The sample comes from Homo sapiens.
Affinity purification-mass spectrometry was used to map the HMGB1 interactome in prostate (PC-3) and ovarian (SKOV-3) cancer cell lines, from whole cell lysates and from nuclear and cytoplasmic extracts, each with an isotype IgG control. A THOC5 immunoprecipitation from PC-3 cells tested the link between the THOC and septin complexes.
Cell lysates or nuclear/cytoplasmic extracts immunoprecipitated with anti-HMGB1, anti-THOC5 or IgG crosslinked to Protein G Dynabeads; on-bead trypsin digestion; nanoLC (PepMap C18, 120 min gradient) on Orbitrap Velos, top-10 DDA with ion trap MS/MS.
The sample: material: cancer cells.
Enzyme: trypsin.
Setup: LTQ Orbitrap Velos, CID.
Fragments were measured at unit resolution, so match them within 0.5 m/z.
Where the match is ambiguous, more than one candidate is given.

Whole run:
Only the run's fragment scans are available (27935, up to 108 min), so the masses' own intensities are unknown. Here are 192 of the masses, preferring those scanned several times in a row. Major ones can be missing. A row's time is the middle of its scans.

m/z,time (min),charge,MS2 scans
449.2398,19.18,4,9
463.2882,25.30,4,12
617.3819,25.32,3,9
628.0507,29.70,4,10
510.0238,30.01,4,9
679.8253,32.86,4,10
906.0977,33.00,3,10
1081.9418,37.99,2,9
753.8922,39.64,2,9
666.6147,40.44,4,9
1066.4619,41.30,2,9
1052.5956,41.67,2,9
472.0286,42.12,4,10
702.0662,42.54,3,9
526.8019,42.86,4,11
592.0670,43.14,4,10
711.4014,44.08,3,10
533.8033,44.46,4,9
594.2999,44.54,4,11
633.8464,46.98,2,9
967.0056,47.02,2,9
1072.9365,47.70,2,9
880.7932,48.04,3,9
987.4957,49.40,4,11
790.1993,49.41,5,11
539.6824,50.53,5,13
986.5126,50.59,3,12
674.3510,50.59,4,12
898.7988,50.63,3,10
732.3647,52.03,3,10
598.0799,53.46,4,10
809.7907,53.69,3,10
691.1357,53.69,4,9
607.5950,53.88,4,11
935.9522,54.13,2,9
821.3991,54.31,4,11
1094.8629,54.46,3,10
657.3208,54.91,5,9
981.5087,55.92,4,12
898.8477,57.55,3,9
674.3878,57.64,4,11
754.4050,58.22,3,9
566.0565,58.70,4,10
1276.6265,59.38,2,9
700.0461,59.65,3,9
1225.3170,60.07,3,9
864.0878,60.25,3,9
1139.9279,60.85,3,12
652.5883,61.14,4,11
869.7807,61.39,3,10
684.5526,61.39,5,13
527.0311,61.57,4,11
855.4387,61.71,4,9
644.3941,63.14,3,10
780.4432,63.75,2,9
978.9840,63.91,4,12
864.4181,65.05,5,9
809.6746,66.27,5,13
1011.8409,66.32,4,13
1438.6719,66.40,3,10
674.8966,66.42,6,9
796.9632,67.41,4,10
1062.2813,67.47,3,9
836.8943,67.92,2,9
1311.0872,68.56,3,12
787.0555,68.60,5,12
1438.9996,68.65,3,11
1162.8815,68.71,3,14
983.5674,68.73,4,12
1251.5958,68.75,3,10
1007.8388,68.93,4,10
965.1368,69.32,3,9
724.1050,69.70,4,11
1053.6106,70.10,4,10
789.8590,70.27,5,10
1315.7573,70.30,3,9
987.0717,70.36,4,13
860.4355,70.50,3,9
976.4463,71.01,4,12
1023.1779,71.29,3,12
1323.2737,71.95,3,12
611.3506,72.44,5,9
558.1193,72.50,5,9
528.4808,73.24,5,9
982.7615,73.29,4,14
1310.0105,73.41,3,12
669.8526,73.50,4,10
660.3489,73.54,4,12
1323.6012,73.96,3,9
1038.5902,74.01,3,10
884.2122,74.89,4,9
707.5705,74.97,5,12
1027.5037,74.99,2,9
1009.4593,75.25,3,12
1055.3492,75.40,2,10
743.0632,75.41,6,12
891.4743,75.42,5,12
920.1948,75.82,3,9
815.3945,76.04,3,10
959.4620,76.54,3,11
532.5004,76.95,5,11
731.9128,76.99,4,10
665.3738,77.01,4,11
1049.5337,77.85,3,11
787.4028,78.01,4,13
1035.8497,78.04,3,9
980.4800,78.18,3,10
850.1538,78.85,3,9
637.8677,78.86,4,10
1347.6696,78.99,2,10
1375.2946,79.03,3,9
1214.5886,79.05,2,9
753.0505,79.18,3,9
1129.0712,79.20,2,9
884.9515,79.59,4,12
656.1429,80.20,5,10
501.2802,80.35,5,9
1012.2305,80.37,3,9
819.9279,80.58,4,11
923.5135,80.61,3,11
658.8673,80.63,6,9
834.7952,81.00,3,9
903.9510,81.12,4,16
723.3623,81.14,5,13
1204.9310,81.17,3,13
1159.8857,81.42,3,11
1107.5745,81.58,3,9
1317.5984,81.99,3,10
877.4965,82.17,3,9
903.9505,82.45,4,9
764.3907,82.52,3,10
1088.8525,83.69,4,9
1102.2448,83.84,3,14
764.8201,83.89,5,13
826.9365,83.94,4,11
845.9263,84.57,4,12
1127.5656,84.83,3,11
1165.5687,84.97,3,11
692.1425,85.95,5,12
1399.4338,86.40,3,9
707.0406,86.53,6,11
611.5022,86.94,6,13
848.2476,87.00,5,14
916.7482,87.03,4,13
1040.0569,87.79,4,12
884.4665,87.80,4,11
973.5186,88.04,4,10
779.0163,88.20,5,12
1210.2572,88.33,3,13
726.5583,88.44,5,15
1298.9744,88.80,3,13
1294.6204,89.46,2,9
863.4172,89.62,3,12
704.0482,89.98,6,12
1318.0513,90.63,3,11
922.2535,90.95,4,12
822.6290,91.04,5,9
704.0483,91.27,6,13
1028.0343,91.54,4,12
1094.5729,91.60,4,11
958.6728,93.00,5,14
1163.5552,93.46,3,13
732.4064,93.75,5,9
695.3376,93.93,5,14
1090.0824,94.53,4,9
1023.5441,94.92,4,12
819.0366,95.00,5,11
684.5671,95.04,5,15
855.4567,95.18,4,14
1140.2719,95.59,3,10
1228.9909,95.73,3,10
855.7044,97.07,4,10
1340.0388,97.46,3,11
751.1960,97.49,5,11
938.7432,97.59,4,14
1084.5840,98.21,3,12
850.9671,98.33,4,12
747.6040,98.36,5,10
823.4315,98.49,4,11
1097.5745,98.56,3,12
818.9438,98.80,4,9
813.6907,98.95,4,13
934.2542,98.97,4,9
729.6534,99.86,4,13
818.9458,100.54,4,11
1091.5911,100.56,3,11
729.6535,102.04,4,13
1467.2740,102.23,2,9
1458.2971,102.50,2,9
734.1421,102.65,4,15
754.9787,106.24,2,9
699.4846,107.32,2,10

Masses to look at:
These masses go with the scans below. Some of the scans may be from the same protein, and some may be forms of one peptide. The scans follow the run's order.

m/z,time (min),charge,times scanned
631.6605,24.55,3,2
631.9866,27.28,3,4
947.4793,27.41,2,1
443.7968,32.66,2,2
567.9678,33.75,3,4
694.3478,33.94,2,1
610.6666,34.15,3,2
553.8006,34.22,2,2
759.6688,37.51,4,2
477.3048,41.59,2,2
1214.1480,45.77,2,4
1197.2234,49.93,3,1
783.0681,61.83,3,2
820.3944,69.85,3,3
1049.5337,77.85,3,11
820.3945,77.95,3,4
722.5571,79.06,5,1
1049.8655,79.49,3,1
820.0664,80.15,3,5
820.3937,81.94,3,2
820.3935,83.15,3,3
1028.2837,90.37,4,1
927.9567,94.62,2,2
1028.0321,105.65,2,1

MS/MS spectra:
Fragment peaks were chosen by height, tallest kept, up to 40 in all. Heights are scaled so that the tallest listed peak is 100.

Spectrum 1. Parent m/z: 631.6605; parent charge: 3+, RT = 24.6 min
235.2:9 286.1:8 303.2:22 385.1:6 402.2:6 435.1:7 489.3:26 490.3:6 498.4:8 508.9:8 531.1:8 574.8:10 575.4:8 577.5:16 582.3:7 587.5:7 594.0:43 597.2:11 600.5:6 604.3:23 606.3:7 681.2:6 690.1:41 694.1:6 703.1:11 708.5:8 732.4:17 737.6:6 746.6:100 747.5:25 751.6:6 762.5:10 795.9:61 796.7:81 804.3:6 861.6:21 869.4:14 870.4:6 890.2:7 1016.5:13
Matched peaks: 489.3 y3; 604.3 y4; 732.4 y5; 869.4 y6; 1016.5 y7; 508.9 y7^2; 577.5 y8^2; 690.1 y10^2; 746.6 y11^2; 861.6 y13^2; 574.8 y13^3; 890.2 y14^2; 594.0 y14^3; 402.2 b4; 703.1 b12^2; 737.6 y11-H2O^2; 694.1 b12-H2O^2; 286.1 b3-NH3 or y2-NH3; 303.2 y2 or b3; 498.4 y11^3 or b5-NH3; 795.9 y12^2 or b13^2; 490.3 y3 13C; 870.4 y6 13C
Candidate sequences:
1. NGMVLKPHFHKDWQR - 0.99
From: Large ribosomal subunit protein eL13 (RPL13, P26373)

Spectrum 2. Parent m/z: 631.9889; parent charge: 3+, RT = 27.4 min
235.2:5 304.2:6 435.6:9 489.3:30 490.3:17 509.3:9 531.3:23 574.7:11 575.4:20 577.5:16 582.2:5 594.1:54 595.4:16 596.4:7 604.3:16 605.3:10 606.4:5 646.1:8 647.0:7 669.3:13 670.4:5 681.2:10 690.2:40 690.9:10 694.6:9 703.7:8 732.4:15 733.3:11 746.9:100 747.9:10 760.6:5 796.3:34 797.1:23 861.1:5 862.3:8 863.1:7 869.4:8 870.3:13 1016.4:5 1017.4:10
Compared with scan 1, this peptide measures about 0.99 Da heavier. The peaks in common include scan 1's y7^2, y10^2, y11^2 and y14^3.
Matched peaks: 304.2 y2; 490.3 y3; 605.3 y4; 733.3 y5; 870.3 y6; 1017.4 y7; 509.3 y7^2; 690.2 y10^2; 746.9 y11^2; 862.3 y13^2; 594.1 y14^3; 531.3 y12^3 or b13^3; 796.3 y12^2 or b13^2; 606.4 y4 13C
Candidate sequences:
1. NGMVLKPHFHKDWQ(deam)R - 0.75
2. N(deam)GMVLKPHFHKDWQR - 0.10
3. something else - 0.15
From: Large ribosomal subunit protein eL13 (RPL13, P26373)

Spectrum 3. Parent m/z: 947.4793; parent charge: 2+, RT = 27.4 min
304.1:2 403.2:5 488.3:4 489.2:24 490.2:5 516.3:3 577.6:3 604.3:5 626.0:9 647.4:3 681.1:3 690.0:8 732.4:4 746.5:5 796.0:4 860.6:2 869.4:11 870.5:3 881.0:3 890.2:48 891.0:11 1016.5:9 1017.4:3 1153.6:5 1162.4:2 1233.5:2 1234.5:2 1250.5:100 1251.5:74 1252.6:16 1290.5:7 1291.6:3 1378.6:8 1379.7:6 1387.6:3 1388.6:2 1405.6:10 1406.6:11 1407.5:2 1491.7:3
Against scan 1, the neutral mass is about 0.98 Da heavier. The peaks in common include scan 1's y4, y5, y6, y7, y8^2, y10^2, y11^2 and y14^2.
Matched peaks: 489.2 y3; 604.3 y4; 732.4 y5; 869.4 y6; 1016.5 y7; 1153.6 y8; 577.6 y8^2; 1250.5 y9; 626.0 y9^2; 1378.6 y10; 690.0 y10^2; 1491.7 y11; 746.5 y11^2; 796.0 y12^2; 890.2 y14^2; 304.1 b3; 403.2 b4; 516.3 b5; 1162.4 b10; 1290.5 b11; 1405.6 b12; 1233.5 y9-NH3; 881.0 y14-H2O^2; 1387.6 b12-H2O; 488.3 a5; 490.2 y3 13C; 870.5 y6 13C; 1017.4 y7 13C; 1234.5 y9-NH3 13C; 1251.5 y9 13C; 1291.6 b11 13C; 1379.7 y10 13C; 1406.6 b12 13C
Candidate sequences:
1. N(deam)GMVLKPHFHKDWQR - 0.98
From: Large ribosomal subunit protein eL13 (RPL13, P26373)

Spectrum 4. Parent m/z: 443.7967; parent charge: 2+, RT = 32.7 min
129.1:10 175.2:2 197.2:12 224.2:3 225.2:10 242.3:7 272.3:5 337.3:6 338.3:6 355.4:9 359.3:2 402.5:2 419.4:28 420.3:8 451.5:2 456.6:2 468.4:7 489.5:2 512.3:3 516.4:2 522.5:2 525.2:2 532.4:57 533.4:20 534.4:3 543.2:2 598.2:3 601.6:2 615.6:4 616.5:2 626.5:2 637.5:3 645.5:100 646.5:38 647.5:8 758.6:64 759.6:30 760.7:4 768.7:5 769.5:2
Matched peaks: 175.2 y1; 272.3 y2; 419.4 y3; 532.4 y4; 645.5 y5; 758.6 y6; 242.3 b2; 355.4 b3; 468.4 b4; 615.6 b5; 224.2 b2-H2O; 225.2 b2-NH3; 337.3 b3-H2O; 451.5 b4-NH3; 420.3 y3 13C; 533.4 y4 13C; 616.5 b5 13C; 646.5 y5 13C; 759.6 y6 13C
Candidate sequences:
1. KLILFPR - 0.99
From: Large ribosomal subunit protein eL13 (RPL13, P26373)

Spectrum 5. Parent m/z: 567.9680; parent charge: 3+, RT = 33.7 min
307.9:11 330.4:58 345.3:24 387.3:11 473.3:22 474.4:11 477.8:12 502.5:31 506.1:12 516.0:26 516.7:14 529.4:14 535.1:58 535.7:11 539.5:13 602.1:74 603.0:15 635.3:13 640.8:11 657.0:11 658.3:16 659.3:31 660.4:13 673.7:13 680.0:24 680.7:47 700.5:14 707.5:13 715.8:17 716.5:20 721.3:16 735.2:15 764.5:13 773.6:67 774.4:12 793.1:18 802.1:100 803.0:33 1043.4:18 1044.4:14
Matched peaks: 345.3 y3; 473.3 y4; 659.3 y5; 330.4 y5^2; 502.5 y9^2; 602.1 y11^2; 658.3 y12^2; 715.8 y13^2; 477.8 y13^3; 773.6 y14^2; 802.1 y15^2; 535.1 y15^3; 387.3 b4; 1043.4 b11; 793.1 y15-H2O^2; 764.5 b15^2 or y14-H2O^2; 660.4 y5 13C; 1044.4 b11 13C
Candidate sequences:
1. VGDDIAKATGDWKGLR - 0.99
From: Large ribosomal subunit protein uL11 (RPL12, P30050)

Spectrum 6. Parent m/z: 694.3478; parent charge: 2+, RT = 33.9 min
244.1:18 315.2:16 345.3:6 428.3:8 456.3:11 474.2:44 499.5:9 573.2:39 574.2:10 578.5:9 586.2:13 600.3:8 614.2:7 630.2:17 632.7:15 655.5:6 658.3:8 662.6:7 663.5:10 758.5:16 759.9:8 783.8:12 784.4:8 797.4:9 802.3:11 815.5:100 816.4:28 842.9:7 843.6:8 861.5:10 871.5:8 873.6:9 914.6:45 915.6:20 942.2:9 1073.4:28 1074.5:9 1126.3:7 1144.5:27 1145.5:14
Matched peaks: 244.1 y2; 315.2 y3; 428.3 y4; 499.5 y5; 586.2 y6; 758.5 y8; 815.5 y9; 914.6 y10; 345.3 b4; 474.2 b5; 573.2 b6; 630.2 b7; 802.3 b9; 1073.4 b12; 1144.5 b13; 797.4 y9-H2O; 784.4 b9-H2O; 871.5 b10-H2O; 574.2 b6 13C; 816.4 y9 13C; 915.6 y10 13C; 1074.5 b12 13C; 1145.5 b13 13C
Candidate sequences:
1. [+26.0157]-CTGGEVGATSALAPK - 0.40
2. something else - 0.60
From: Large ribosomal subunit protein uL11 (RPL12, P30050), if the peptide is right

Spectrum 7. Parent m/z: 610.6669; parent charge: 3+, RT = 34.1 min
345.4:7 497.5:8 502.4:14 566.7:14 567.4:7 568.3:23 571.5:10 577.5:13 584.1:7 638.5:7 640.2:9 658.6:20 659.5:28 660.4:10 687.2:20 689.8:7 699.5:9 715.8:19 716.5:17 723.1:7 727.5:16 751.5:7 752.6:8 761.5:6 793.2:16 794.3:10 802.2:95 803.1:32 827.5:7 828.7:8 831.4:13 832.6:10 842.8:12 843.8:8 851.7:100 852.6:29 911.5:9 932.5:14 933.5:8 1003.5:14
Against scan 5, this peptide measures about 128.10 Da heavier. Recurring here: scan 5's y3, y5, y9^2, y12^2, y13^2 and y15^2.
Matched peaks: 345.4 y3; 659.5 y5; 831.4 y7; 932.5 y8; 1003.5 y9; 502.4 y9^2; 566.7 y10^2; 658.6 y12^2; 715.8 y13^2; 802.2 y15^2; 851.7 y16^2; 568.3 y16^3; 699.5 b7; 827.5 b8; 828.7 b16^2; 577.5 b12-H2O^2; 660.4 y5 13C; 933.5 y8 13C
Candidate sequences:
1. KVGDDIAKATGDWKGLR - 0.99
From: Large ribosomal subunit protein uL11 (RPL12, P30050)

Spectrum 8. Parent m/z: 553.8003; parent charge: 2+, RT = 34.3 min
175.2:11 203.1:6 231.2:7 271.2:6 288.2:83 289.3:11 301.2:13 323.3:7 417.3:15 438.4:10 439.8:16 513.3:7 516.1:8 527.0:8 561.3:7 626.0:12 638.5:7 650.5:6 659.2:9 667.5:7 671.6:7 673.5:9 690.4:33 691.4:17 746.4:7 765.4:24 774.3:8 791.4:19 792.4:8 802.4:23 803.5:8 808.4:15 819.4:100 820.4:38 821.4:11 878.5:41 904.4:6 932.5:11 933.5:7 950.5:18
Matched peaks: 175.2 y1; 288.2 y2; 417.3 y3; 746.4 y6; 950.5 y8; 561.3 b5; 690.4 b6; 819.4 b7; 932.5 b8; 271.2 y2-NH3; 438.4 y7-H2O^2; 802.4 b7-NH3; 791.4 a7; 904.4 a8; 691.4 b6 13C; 803.5 b7-NH3 13C; 820.4 b7 13C
Candidate sequences:
1. RGFSLEELR - 0.55
2. RLYQEEIR - 0.40
From: Large ribosomal subunit protein eL13 (RPL13, P26373), if the peptide is right

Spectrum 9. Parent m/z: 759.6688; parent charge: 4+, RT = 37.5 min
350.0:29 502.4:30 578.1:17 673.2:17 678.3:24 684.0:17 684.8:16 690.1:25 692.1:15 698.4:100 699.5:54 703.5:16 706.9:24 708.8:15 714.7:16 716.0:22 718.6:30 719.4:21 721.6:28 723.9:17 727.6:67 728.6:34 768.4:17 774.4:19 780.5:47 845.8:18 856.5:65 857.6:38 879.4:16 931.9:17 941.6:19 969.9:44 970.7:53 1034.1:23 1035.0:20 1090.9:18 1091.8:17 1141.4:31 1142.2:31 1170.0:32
Matched peaks: 502.4 y4; 698.4 y6; 350.0 y6^2; 856.5 y8; 692.1 y13^2; 941.6 y17^2; 578.1 b12^2; 706.9 b14^2; 1034.1 b20^2; 690.1 b20^3; 1090.9 b21^2; 727.6 b21^3; 1141.4 b22^2; 1170.0 b23^2; 780.5 b23^3; 845.8 b25^3; 699.5 y6 13C; 857.6 y8 13C
Candidate sequences:
1. KPSAPKKGDSSAEELKLATQLTGPVMPVR - 0.90
From: Large ribosomal subunit protein eL13 (RPL13, P26373)

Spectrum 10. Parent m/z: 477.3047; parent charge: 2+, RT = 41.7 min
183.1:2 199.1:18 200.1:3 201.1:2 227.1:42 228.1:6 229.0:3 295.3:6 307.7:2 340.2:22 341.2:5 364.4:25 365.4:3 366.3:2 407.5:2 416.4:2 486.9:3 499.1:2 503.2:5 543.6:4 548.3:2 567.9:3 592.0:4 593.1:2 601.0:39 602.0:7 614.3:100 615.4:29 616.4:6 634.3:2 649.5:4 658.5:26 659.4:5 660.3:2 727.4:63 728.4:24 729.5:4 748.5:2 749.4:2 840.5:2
Matched peaks: nothing assigned
Candidate sequences: no reliable match

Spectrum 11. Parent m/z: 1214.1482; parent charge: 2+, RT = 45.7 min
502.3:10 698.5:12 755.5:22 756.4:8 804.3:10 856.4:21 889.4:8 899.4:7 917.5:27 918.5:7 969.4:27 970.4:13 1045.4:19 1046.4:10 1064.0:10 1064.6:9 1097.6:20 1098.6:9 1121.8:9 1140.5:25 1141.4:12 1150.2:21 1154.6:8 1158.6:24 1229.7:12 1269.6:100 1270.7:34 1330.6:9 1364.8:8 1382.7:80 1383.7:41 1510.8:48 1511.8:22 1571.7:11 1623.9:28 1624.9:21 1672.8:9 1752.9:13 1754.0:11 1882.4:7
Compared with scan 9, the neutral mass is about 608.36 Da lighter. Recurring here: scan 9's y4, y6 and y8.
Matched peaks: 502.3 y4; 698.5 y6; 755.5 y7; 856.4 y8; 969.4 y9; 1097.6 y10; 1269.6 y12; 1382.7 y13; 1510.8 y14; 1623.9 y15; 1752.9 y16; 1064.0 y20^2; 1121.8 y21^2; 1150.2 y22^2; 804.3 b8; 917.5 b9; 1045.4 b10; 1158.6 b11; 1229.7 b12; 1330.6 b13; 1571.7 b15; 1672.8 b16; 1364.8 y13-H2O; 899.4 b9-H2O; 1140.5 b11-H2O; 889.4 a9; 756.4 y7 13C; 918.5 b9 13C; 970.4 y9 13C; 1046.4 b10 13C; 1098.6 y10 13C; 1141.4 b11-H2O 13C; 1270.7 y12 13C; 1383.7 y13 13C; 1511.8 y14 13C; 1624.9 y15 13C; 1754.0 y16 13C
Candidate sequences:
1. KGDSSAEELKLATQLTGPVMPVR - 0.99
From: Large ribosomal subunit protein eL13 (RPL13, P26373)

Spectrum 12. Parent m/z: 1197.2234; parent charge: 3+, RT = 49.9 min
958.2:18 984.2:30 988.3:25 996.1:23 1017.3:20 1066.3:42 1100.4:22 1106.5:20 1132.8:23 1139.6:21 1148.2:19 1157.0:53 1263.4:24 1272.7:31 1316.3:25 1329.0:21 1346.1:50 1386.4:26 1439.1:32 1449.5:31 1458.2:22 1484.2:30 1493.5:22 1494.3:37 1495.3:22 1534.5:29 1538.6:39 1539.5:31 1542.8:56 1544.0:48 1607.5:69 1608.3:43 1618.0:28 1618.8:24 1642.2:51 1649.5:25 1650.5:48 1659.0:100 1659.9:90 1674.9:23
Matched peaks: 1346.1 y26^2; 1439.1 y28^2; 1538.6 y30^2; 1618.0 y32^2; 1272.7 b13; 1157.0 b22^2; 1329.0 b25^2; 1493.5 b29^2; 1542.8 b30^2; 1607.5 b31^2; 1659.0 b32^2; 1106.5 b32^3; 1484.2 b29-H2O^2; 1100.4 b21^2 or b32-H2O^3; 1148.2 b22-H2O^2 or y34-H2O^3
Candidate sequences:
1. EILGTAQSVGCNVDGRHPHDIIDDINSGAVECPAS - 0.90
From: Large ribosomal subunit protein uL11 (RPL12, P30050)

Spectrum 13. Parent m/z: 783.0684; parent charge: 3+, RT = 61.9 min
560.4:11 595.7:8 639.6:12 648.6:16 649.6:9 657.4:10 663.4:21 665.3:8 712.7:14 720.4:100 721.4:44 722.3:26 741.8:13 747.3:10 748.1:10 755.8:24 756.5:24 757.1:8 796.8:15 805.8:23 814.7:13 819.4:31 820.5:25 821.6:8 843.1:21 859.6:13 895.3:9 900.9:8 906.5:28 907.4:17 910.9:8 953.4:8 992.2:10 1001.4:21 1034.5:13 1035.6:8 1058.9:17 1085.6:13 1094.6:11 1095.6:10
Matched peaks: 560.4 y5; 663.4 y6; 720.4 y7; 819.4 y8; 906.5 y9; 1034.5 y10; 657.4 b13^2; 814.7 b16^2; 843.1 b17^2; 1058.9 b21^2; 992.2 b20-H2O^2; 721.4 y7 13C; 907.4 y9 13C; 1035.6 y10 13C
Candidate sequences:
1. ELSGTIKEILGTAQSVGCNVDGR - 0.90
From: Large ribosomal subunit protein uL11 (RPL12, P30050)

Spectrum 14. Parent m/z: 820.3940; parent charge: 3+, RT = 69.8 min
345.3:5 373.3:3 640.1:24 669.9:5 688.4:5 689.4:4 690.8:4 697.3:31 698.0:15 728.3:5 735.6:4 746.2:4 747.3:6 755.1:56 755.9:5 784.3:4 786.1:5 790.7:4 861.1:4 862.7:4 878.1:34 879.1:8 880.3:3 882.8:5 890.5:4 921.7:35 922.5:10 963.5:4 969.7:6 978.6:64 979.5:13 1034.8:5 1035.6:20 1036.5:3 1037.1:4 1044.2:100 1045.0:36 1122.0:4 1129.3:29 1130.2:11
Matched peaks: 640.1 y11^2; 697.3 y12^2; 755.1 y13^2; 878.1 y15^2; 921.7 y16^2; 978.6 y17^2; 1044.2 y18^2; 1129.3 y20^2; 373.3 b4; 786.1 b14^2
Candidate sequences:
1. AMGIMNSFVN(deam)DIFERIASEASR - 0.75
2. something else - 0.25
From: Histone H2B type 1-L (H2BC13, Q99880) (or a close relative), if the peptide is right

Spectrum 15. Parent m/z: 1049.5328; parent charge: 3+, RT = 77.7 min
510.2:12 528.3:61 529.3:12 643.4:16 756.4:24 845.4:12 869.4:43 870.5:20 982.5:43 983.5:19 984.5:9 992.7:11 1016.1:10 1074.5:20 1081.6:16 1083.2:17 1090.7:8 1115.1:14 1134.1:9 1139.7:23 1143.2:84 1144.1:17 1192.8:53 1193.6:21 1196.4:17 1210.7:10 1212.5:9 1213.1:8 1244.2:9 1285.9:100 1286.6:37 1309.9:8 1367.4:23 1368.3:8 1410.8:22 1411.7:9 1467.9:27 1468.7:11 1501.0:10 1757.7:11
Matched peaks: 528.3 y4; 643.4 y5; 756.4 y6; 869.4 y7; 982.5 y8; 1081.6 y9; 1210.7 y10; 992.7 y16^2; 1143.2 y19^2; 1192.8 y20^2; 1285.9 y21^2; 1367.4 y22^2; 1410.8 y23^2; 1467.9 y24^2; 1083.2 b18^2; 1139.7 b19^2; 1196.4 b20^2; 1309.9 b22^2; 1501.0 b25^2; 510.2 y4-H2O; 1134.1 y19-H2O^2; 845.4 b7-NH3; 529.3 y4 13C; 870.5 y7 13C; 983.5 y8 13C
Candidate sequences:
1. VLNSYWVGEDSTYKFFEVILIDPFHK - 0.99
From: Large ribosomal subunit protein eL15 (RPL15, P61313)

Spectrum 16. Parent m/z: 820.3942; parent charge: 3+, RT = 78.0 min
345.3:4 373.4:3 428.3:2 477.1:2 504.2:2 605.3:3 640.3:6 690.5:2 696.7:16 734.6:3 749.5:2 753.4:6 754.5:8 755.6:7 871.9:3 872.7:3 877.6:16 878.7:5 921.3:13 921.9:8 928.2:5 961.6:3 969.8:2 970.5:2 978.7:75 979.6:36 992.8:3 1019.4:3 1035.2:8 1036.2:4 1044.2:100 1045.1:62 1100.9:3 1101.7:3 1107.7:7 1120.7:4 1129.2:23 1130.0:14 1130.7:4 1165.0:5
Matched peaks: 754.5 y13^2; 877.6 y15^2; 921.3 y16^2; 978.7 y17^2; 1044.2 y18^2; 696.7 y18^3; 1129.2 y20^2; 373.4 b4; 504.2 b5; 1035.2 y18-H2O^2
Candidate sequences:
1. AMGIMN(deam)SFVNDIFERIASEASR - 0.35
2. AMGIMNSFVN(deam)DIFERIASEASR - 0.10
3. something else - 0.55
From: Histone H2B type 1-L (H2BC13, Q99880) (or a close relative), if the peptide is right

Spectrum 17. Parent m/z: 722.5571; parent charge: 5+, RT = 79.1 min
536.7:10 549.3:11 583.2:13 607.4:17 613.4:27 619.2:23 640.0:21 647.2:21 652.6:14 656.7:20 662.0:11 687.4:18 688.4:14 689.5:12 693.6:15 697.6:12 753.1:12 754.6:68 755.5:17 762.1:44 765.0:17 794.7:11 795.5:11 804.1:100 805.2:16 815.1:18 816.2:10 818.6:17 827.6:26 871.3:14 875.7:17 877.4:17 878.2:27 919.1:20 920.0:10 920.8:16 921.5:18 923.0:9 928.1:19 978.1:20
Matched peaks: 549.3 y5; 754.6 y13^2; 804.1 y14^2; 978.1 y17^2; 762.1 b15^2; 827.6 b16^2; 928.1 b18^2
Candidate sequences:
1. QVHPDTGISSKAMGIMNSFVNDIFERIASEASR via the M+1 peak - 0.75
2. something else - 0.25
From: Histone H2B type 1-L (H2BC13, Q99880) (or a close relative), if the peptide is right

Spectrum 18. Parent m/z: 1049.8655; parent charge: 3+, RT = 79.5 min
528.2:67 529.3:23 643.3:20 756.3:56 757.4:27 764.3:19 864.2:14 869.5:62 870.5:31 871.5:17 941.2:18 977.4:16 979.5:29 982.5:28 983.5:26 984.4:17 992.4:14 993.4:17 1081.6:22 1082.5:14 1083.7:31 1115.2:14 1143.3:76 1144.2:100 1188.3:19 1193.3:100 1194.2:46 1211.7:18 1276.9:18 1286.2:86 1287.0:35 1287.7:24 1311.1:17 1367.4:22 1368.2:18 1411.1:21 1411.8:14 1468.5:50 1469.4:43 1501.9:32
Matched peaks: nothing assigned
Candidate sequences: unassigned

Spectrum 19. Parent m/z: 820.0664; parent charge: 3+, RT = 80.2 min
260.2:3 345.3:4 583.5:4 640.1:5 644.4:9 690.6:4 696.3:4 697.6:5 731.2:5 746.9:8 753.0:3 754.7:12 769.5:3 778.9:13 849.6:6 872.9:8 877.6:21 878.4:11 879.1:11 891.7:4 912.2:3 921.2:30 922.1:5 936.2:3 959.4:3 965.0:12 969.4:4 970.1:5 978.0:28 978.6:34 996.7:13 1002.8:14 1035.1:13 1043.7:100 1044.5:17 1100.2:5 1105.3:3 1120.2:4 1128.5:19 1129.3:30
Matched peaks: 583.5 y10^2; 640.1 y11^2; 697.6 y12^2; 754.7 y13^2; 877.6 y15^2; 921.2 y16^2; 978.0 y17^2; 1043.7 y18^2; 696.3 y18^3; 1100.2 y19^2; 1128.5 y20^2; 753.0 y20^3; 260.2 b3; 746.9 y20-H2O^3
Candidate sequences:
1. AMGIMNSFVNDIFERIASEASR - 0.90
From: Histone H2B type 1-L (H2BC13, Q99880) (or a close relative)

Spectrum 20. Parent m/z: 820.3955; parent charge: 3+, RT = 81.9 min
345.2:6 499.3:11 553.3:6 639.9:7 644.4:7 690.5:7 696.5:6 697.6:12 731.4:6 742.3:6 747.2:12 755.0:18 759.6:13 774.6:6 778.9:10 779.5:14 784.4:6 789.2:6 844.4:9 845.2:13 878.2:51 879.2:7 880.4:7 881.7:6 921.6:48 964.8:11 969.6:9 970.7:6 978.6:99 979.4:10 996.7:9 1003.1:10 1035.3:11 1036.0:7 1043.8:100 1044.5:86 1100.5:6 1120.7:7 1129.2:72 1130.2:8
Relative to scan 19, the neutral mass is about 0.99 Da heavier. Shared peaks include that scan's y11^2, y12^2, y13^2, y16^2, y18^2, y18^3 and y19^2.
Matched peaks: 639.9 y11^2; 697.6 y12^2; 755.0 y13^2; 878.2 y15^2; 921.6 y16^2; 978.6 y17^2; 1043.8 y18^2; 696.5 y18^3; 1100.5 y19^2; 1129.2 y20^2; 969.6 y17-H2O^2; 1035.3 y18-H2O^2; 747.2 y20-H2O^3; 345.2 a4
Candidate sequences:
1. AMGIMNSFVN(deam)DIFERIASEASR - 0.85
2. something else - 0.15
From: Histone H2B type 1-L (H2BC13, Q99880) (or a close relative)

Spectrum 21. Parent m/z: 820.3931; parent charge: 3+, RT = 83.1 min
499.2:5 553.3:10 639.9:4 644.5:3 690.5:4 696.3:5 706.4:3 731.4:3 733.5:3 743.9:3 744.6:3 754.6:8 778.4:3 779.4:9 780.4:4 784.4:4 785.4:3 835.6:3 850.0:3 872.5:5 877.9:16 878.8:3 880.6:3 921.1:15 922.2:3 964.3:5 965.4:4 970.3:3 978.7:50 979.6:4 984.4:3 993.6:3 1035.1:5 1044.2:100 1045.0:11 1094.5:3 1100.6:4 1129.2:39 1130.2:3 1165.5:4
The same precursor as scan 20. A modification may sit on another residue here, which would move the fragments between the two sites. The peaks in common include scan 20's y11^2, y13^2, y15^2, y17^2, y18^2, y19^2 and y20^2.
Matched peaks: 733.5 y7; 1165.5 y10; 639.9 y11^2; 754.6 y13^2; 877.9 y15^2; 921.1 y16^2; 978.7 y17^2; 1044.2 y18^2; 1100.6 y19^2; 1129.2 y20^2; 706.4 b7; 872.5 y8-NH3
Candidate sequences:
1. AMGIMN(deam)SFVNDIFERIASEASR - 0.55
2. AMGIMNSFVN(deam)DIFERIASEASR - 0.30
3. something else - 0.15
From: Histone H2B type 1-L (H2BC13, Q99880) (or a close relative)

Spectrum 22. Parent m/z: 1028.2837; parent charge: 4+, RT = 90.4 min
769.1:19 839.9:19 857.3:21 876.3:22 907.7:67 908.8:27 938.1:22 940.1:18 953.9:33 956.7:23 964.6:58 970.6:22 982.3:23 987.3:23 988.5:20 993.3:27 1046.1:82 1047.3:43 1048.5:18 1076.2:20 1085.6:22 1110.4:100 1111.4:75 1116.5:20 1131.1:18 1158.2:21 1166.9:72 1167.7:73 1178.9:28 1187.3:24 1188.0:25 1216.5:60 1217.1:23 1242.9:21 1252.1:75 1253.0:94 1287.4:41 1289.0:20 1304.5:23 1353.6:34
Matched peaks: 956.7 y8; 964.6 y17^2; 876.3 y23^3; 970.6 b16^2
Candidate sequences:
1. REFQLGESVKYFLDNLDKLGEPDYIPSQQDILLAR - 0.60
2. something else - 0.40
From: Guanine nucleotide-binding protein subunit alpha-13 (GNA13, Q14344), if the peptide is right

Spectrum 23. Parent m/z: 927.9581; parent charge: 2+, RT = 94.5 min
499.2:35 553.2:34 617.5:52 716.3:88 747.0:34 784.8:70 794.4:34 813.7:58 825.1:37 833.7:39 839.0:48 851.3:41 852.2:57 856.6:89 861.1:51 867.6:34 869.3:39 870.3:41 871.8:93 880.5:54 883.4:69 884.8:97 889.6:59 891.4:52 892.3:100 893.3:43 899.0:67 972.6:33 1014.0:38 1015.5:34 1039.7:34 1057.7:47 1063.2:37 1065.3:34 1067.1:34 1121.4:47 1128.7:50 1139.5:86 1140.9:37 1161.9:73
Matched peaks: nothing assigned
Candidate sequences: unassigned

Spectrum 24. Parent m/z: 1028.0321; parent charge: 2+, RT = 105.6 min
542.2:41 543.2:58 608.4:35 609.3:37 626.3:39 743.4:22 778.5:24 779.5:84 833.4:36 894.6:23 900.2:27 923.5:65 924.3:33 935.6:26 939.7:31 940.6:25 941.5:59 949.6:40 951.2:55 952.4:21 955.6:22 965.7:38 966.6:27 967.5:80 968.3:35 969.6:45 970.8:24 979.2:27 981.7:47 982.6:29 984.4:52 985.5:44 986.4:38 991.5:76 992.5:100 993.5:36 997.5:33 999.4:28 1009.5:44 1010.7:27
Matched peaks: nothing assigned
Candidate sequences: unidentified

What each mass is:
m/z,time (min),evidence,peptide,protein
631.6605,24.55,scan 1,NGMVLKPHFHKDWQR,RPL13
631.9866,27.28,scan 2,NGMVLKPHFHKDWQ(deam)R (site uncertain),RPL13
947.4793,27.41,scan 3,N(deam)GMVLKPHFHKDWQR,RPL13
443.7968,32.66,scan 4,KLILFPR,RPL13
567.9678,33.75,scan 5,VGDDIAKATGDWKGLR,RPL12
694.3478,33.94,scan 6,[+26.0157]-CTGGEVGATSALAPK (only a guess),"RPL12, if the peptide is right"
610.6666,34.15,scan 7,KVGDDIAKATGDWKGLR,RPL12
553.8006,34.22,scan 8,RGFSLEELR (uncertain),"RPL13, if the peptide is right"
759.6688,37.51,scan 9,KPSAPKKGDSSAEELKLATQLTGPVMPVR,RPL13
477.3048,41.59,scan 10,no label,-
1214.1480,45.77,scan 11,KGDSSAEELKLATQLTGPVMPVR,RPL13
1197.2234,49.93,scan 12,EILGTAQSVGCNVDGRHPHDIIDDINSGAVECPAS,RPL12
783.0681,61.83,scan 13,ELSGTIKEILGTAQSVGCNVDGR,RPL12
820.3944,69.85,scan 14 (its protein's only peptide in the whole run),AMGIMNSFVN(deam)DIFERIASEASR (uncertain),"H2BC13 (or a close relative), if the peptide is right (rests on one peptide)"
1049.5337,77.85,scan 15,VLNSYWVGEDSTYKFFEVILIDPFHK,RPL15
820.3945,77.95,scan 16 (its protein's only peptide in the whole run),AMGIMN(deam)SFVNDIFERIASEASR (only a guess),"H2BC13 (or a close relative), if the peptide is right (rests on one peptide)"
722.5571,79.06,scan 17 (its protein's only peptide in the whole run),QVHPDTGISSKAMGIMNSFVNDIFERIASEASR via the M+1 peak (uncertain),"H2BC13 (or a close relative), if the peptide is right (rests on one peptide)"
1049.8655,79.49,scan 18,no label,-
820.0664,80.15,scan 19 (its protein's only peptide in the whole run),AMGIMNSFVNDIFERIASEASR,H2BC13 (or a close relative) (rests on one peptide)
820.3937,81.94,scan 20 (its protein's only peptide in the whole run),AMGIMNSFVN(deam)DIFERIASEASR,H2BC13 (or a close relative) (rests on one peptide)
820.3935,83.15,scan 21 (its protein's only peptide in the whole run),AMGIMN(deam)SFVNDIFERIASEASR (site uncertain),H2BC13 (or a close relative) (rests on one peptide)
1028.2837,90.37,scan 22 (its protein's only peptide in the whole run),REFQLGESVKYFLDNLDKLGEPDYIPSQQDILLAR (uncertain),"GNA13, if the peptide is right (rests on one peptide)"
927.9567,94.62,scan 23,no label,-
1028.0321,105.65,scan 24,no label,-

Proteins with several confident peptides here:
- Scans 1, 2, 3, 4, 9 and 11: 4 peptides of Large ribosomal subunit protein eL13 (RPL13, P26373). These scans cover residues 6-20 and 123-158 of its 211 residues. Scan 8 may belong here too.
- Scans 5, 7, 12 and 13: 4 peptides of Large ribosomal subunit protein uL11 (RPL12, P30050). These scans cover residues 41-57 and 124-165 of its 165 residues. Scan 6 may belong here too.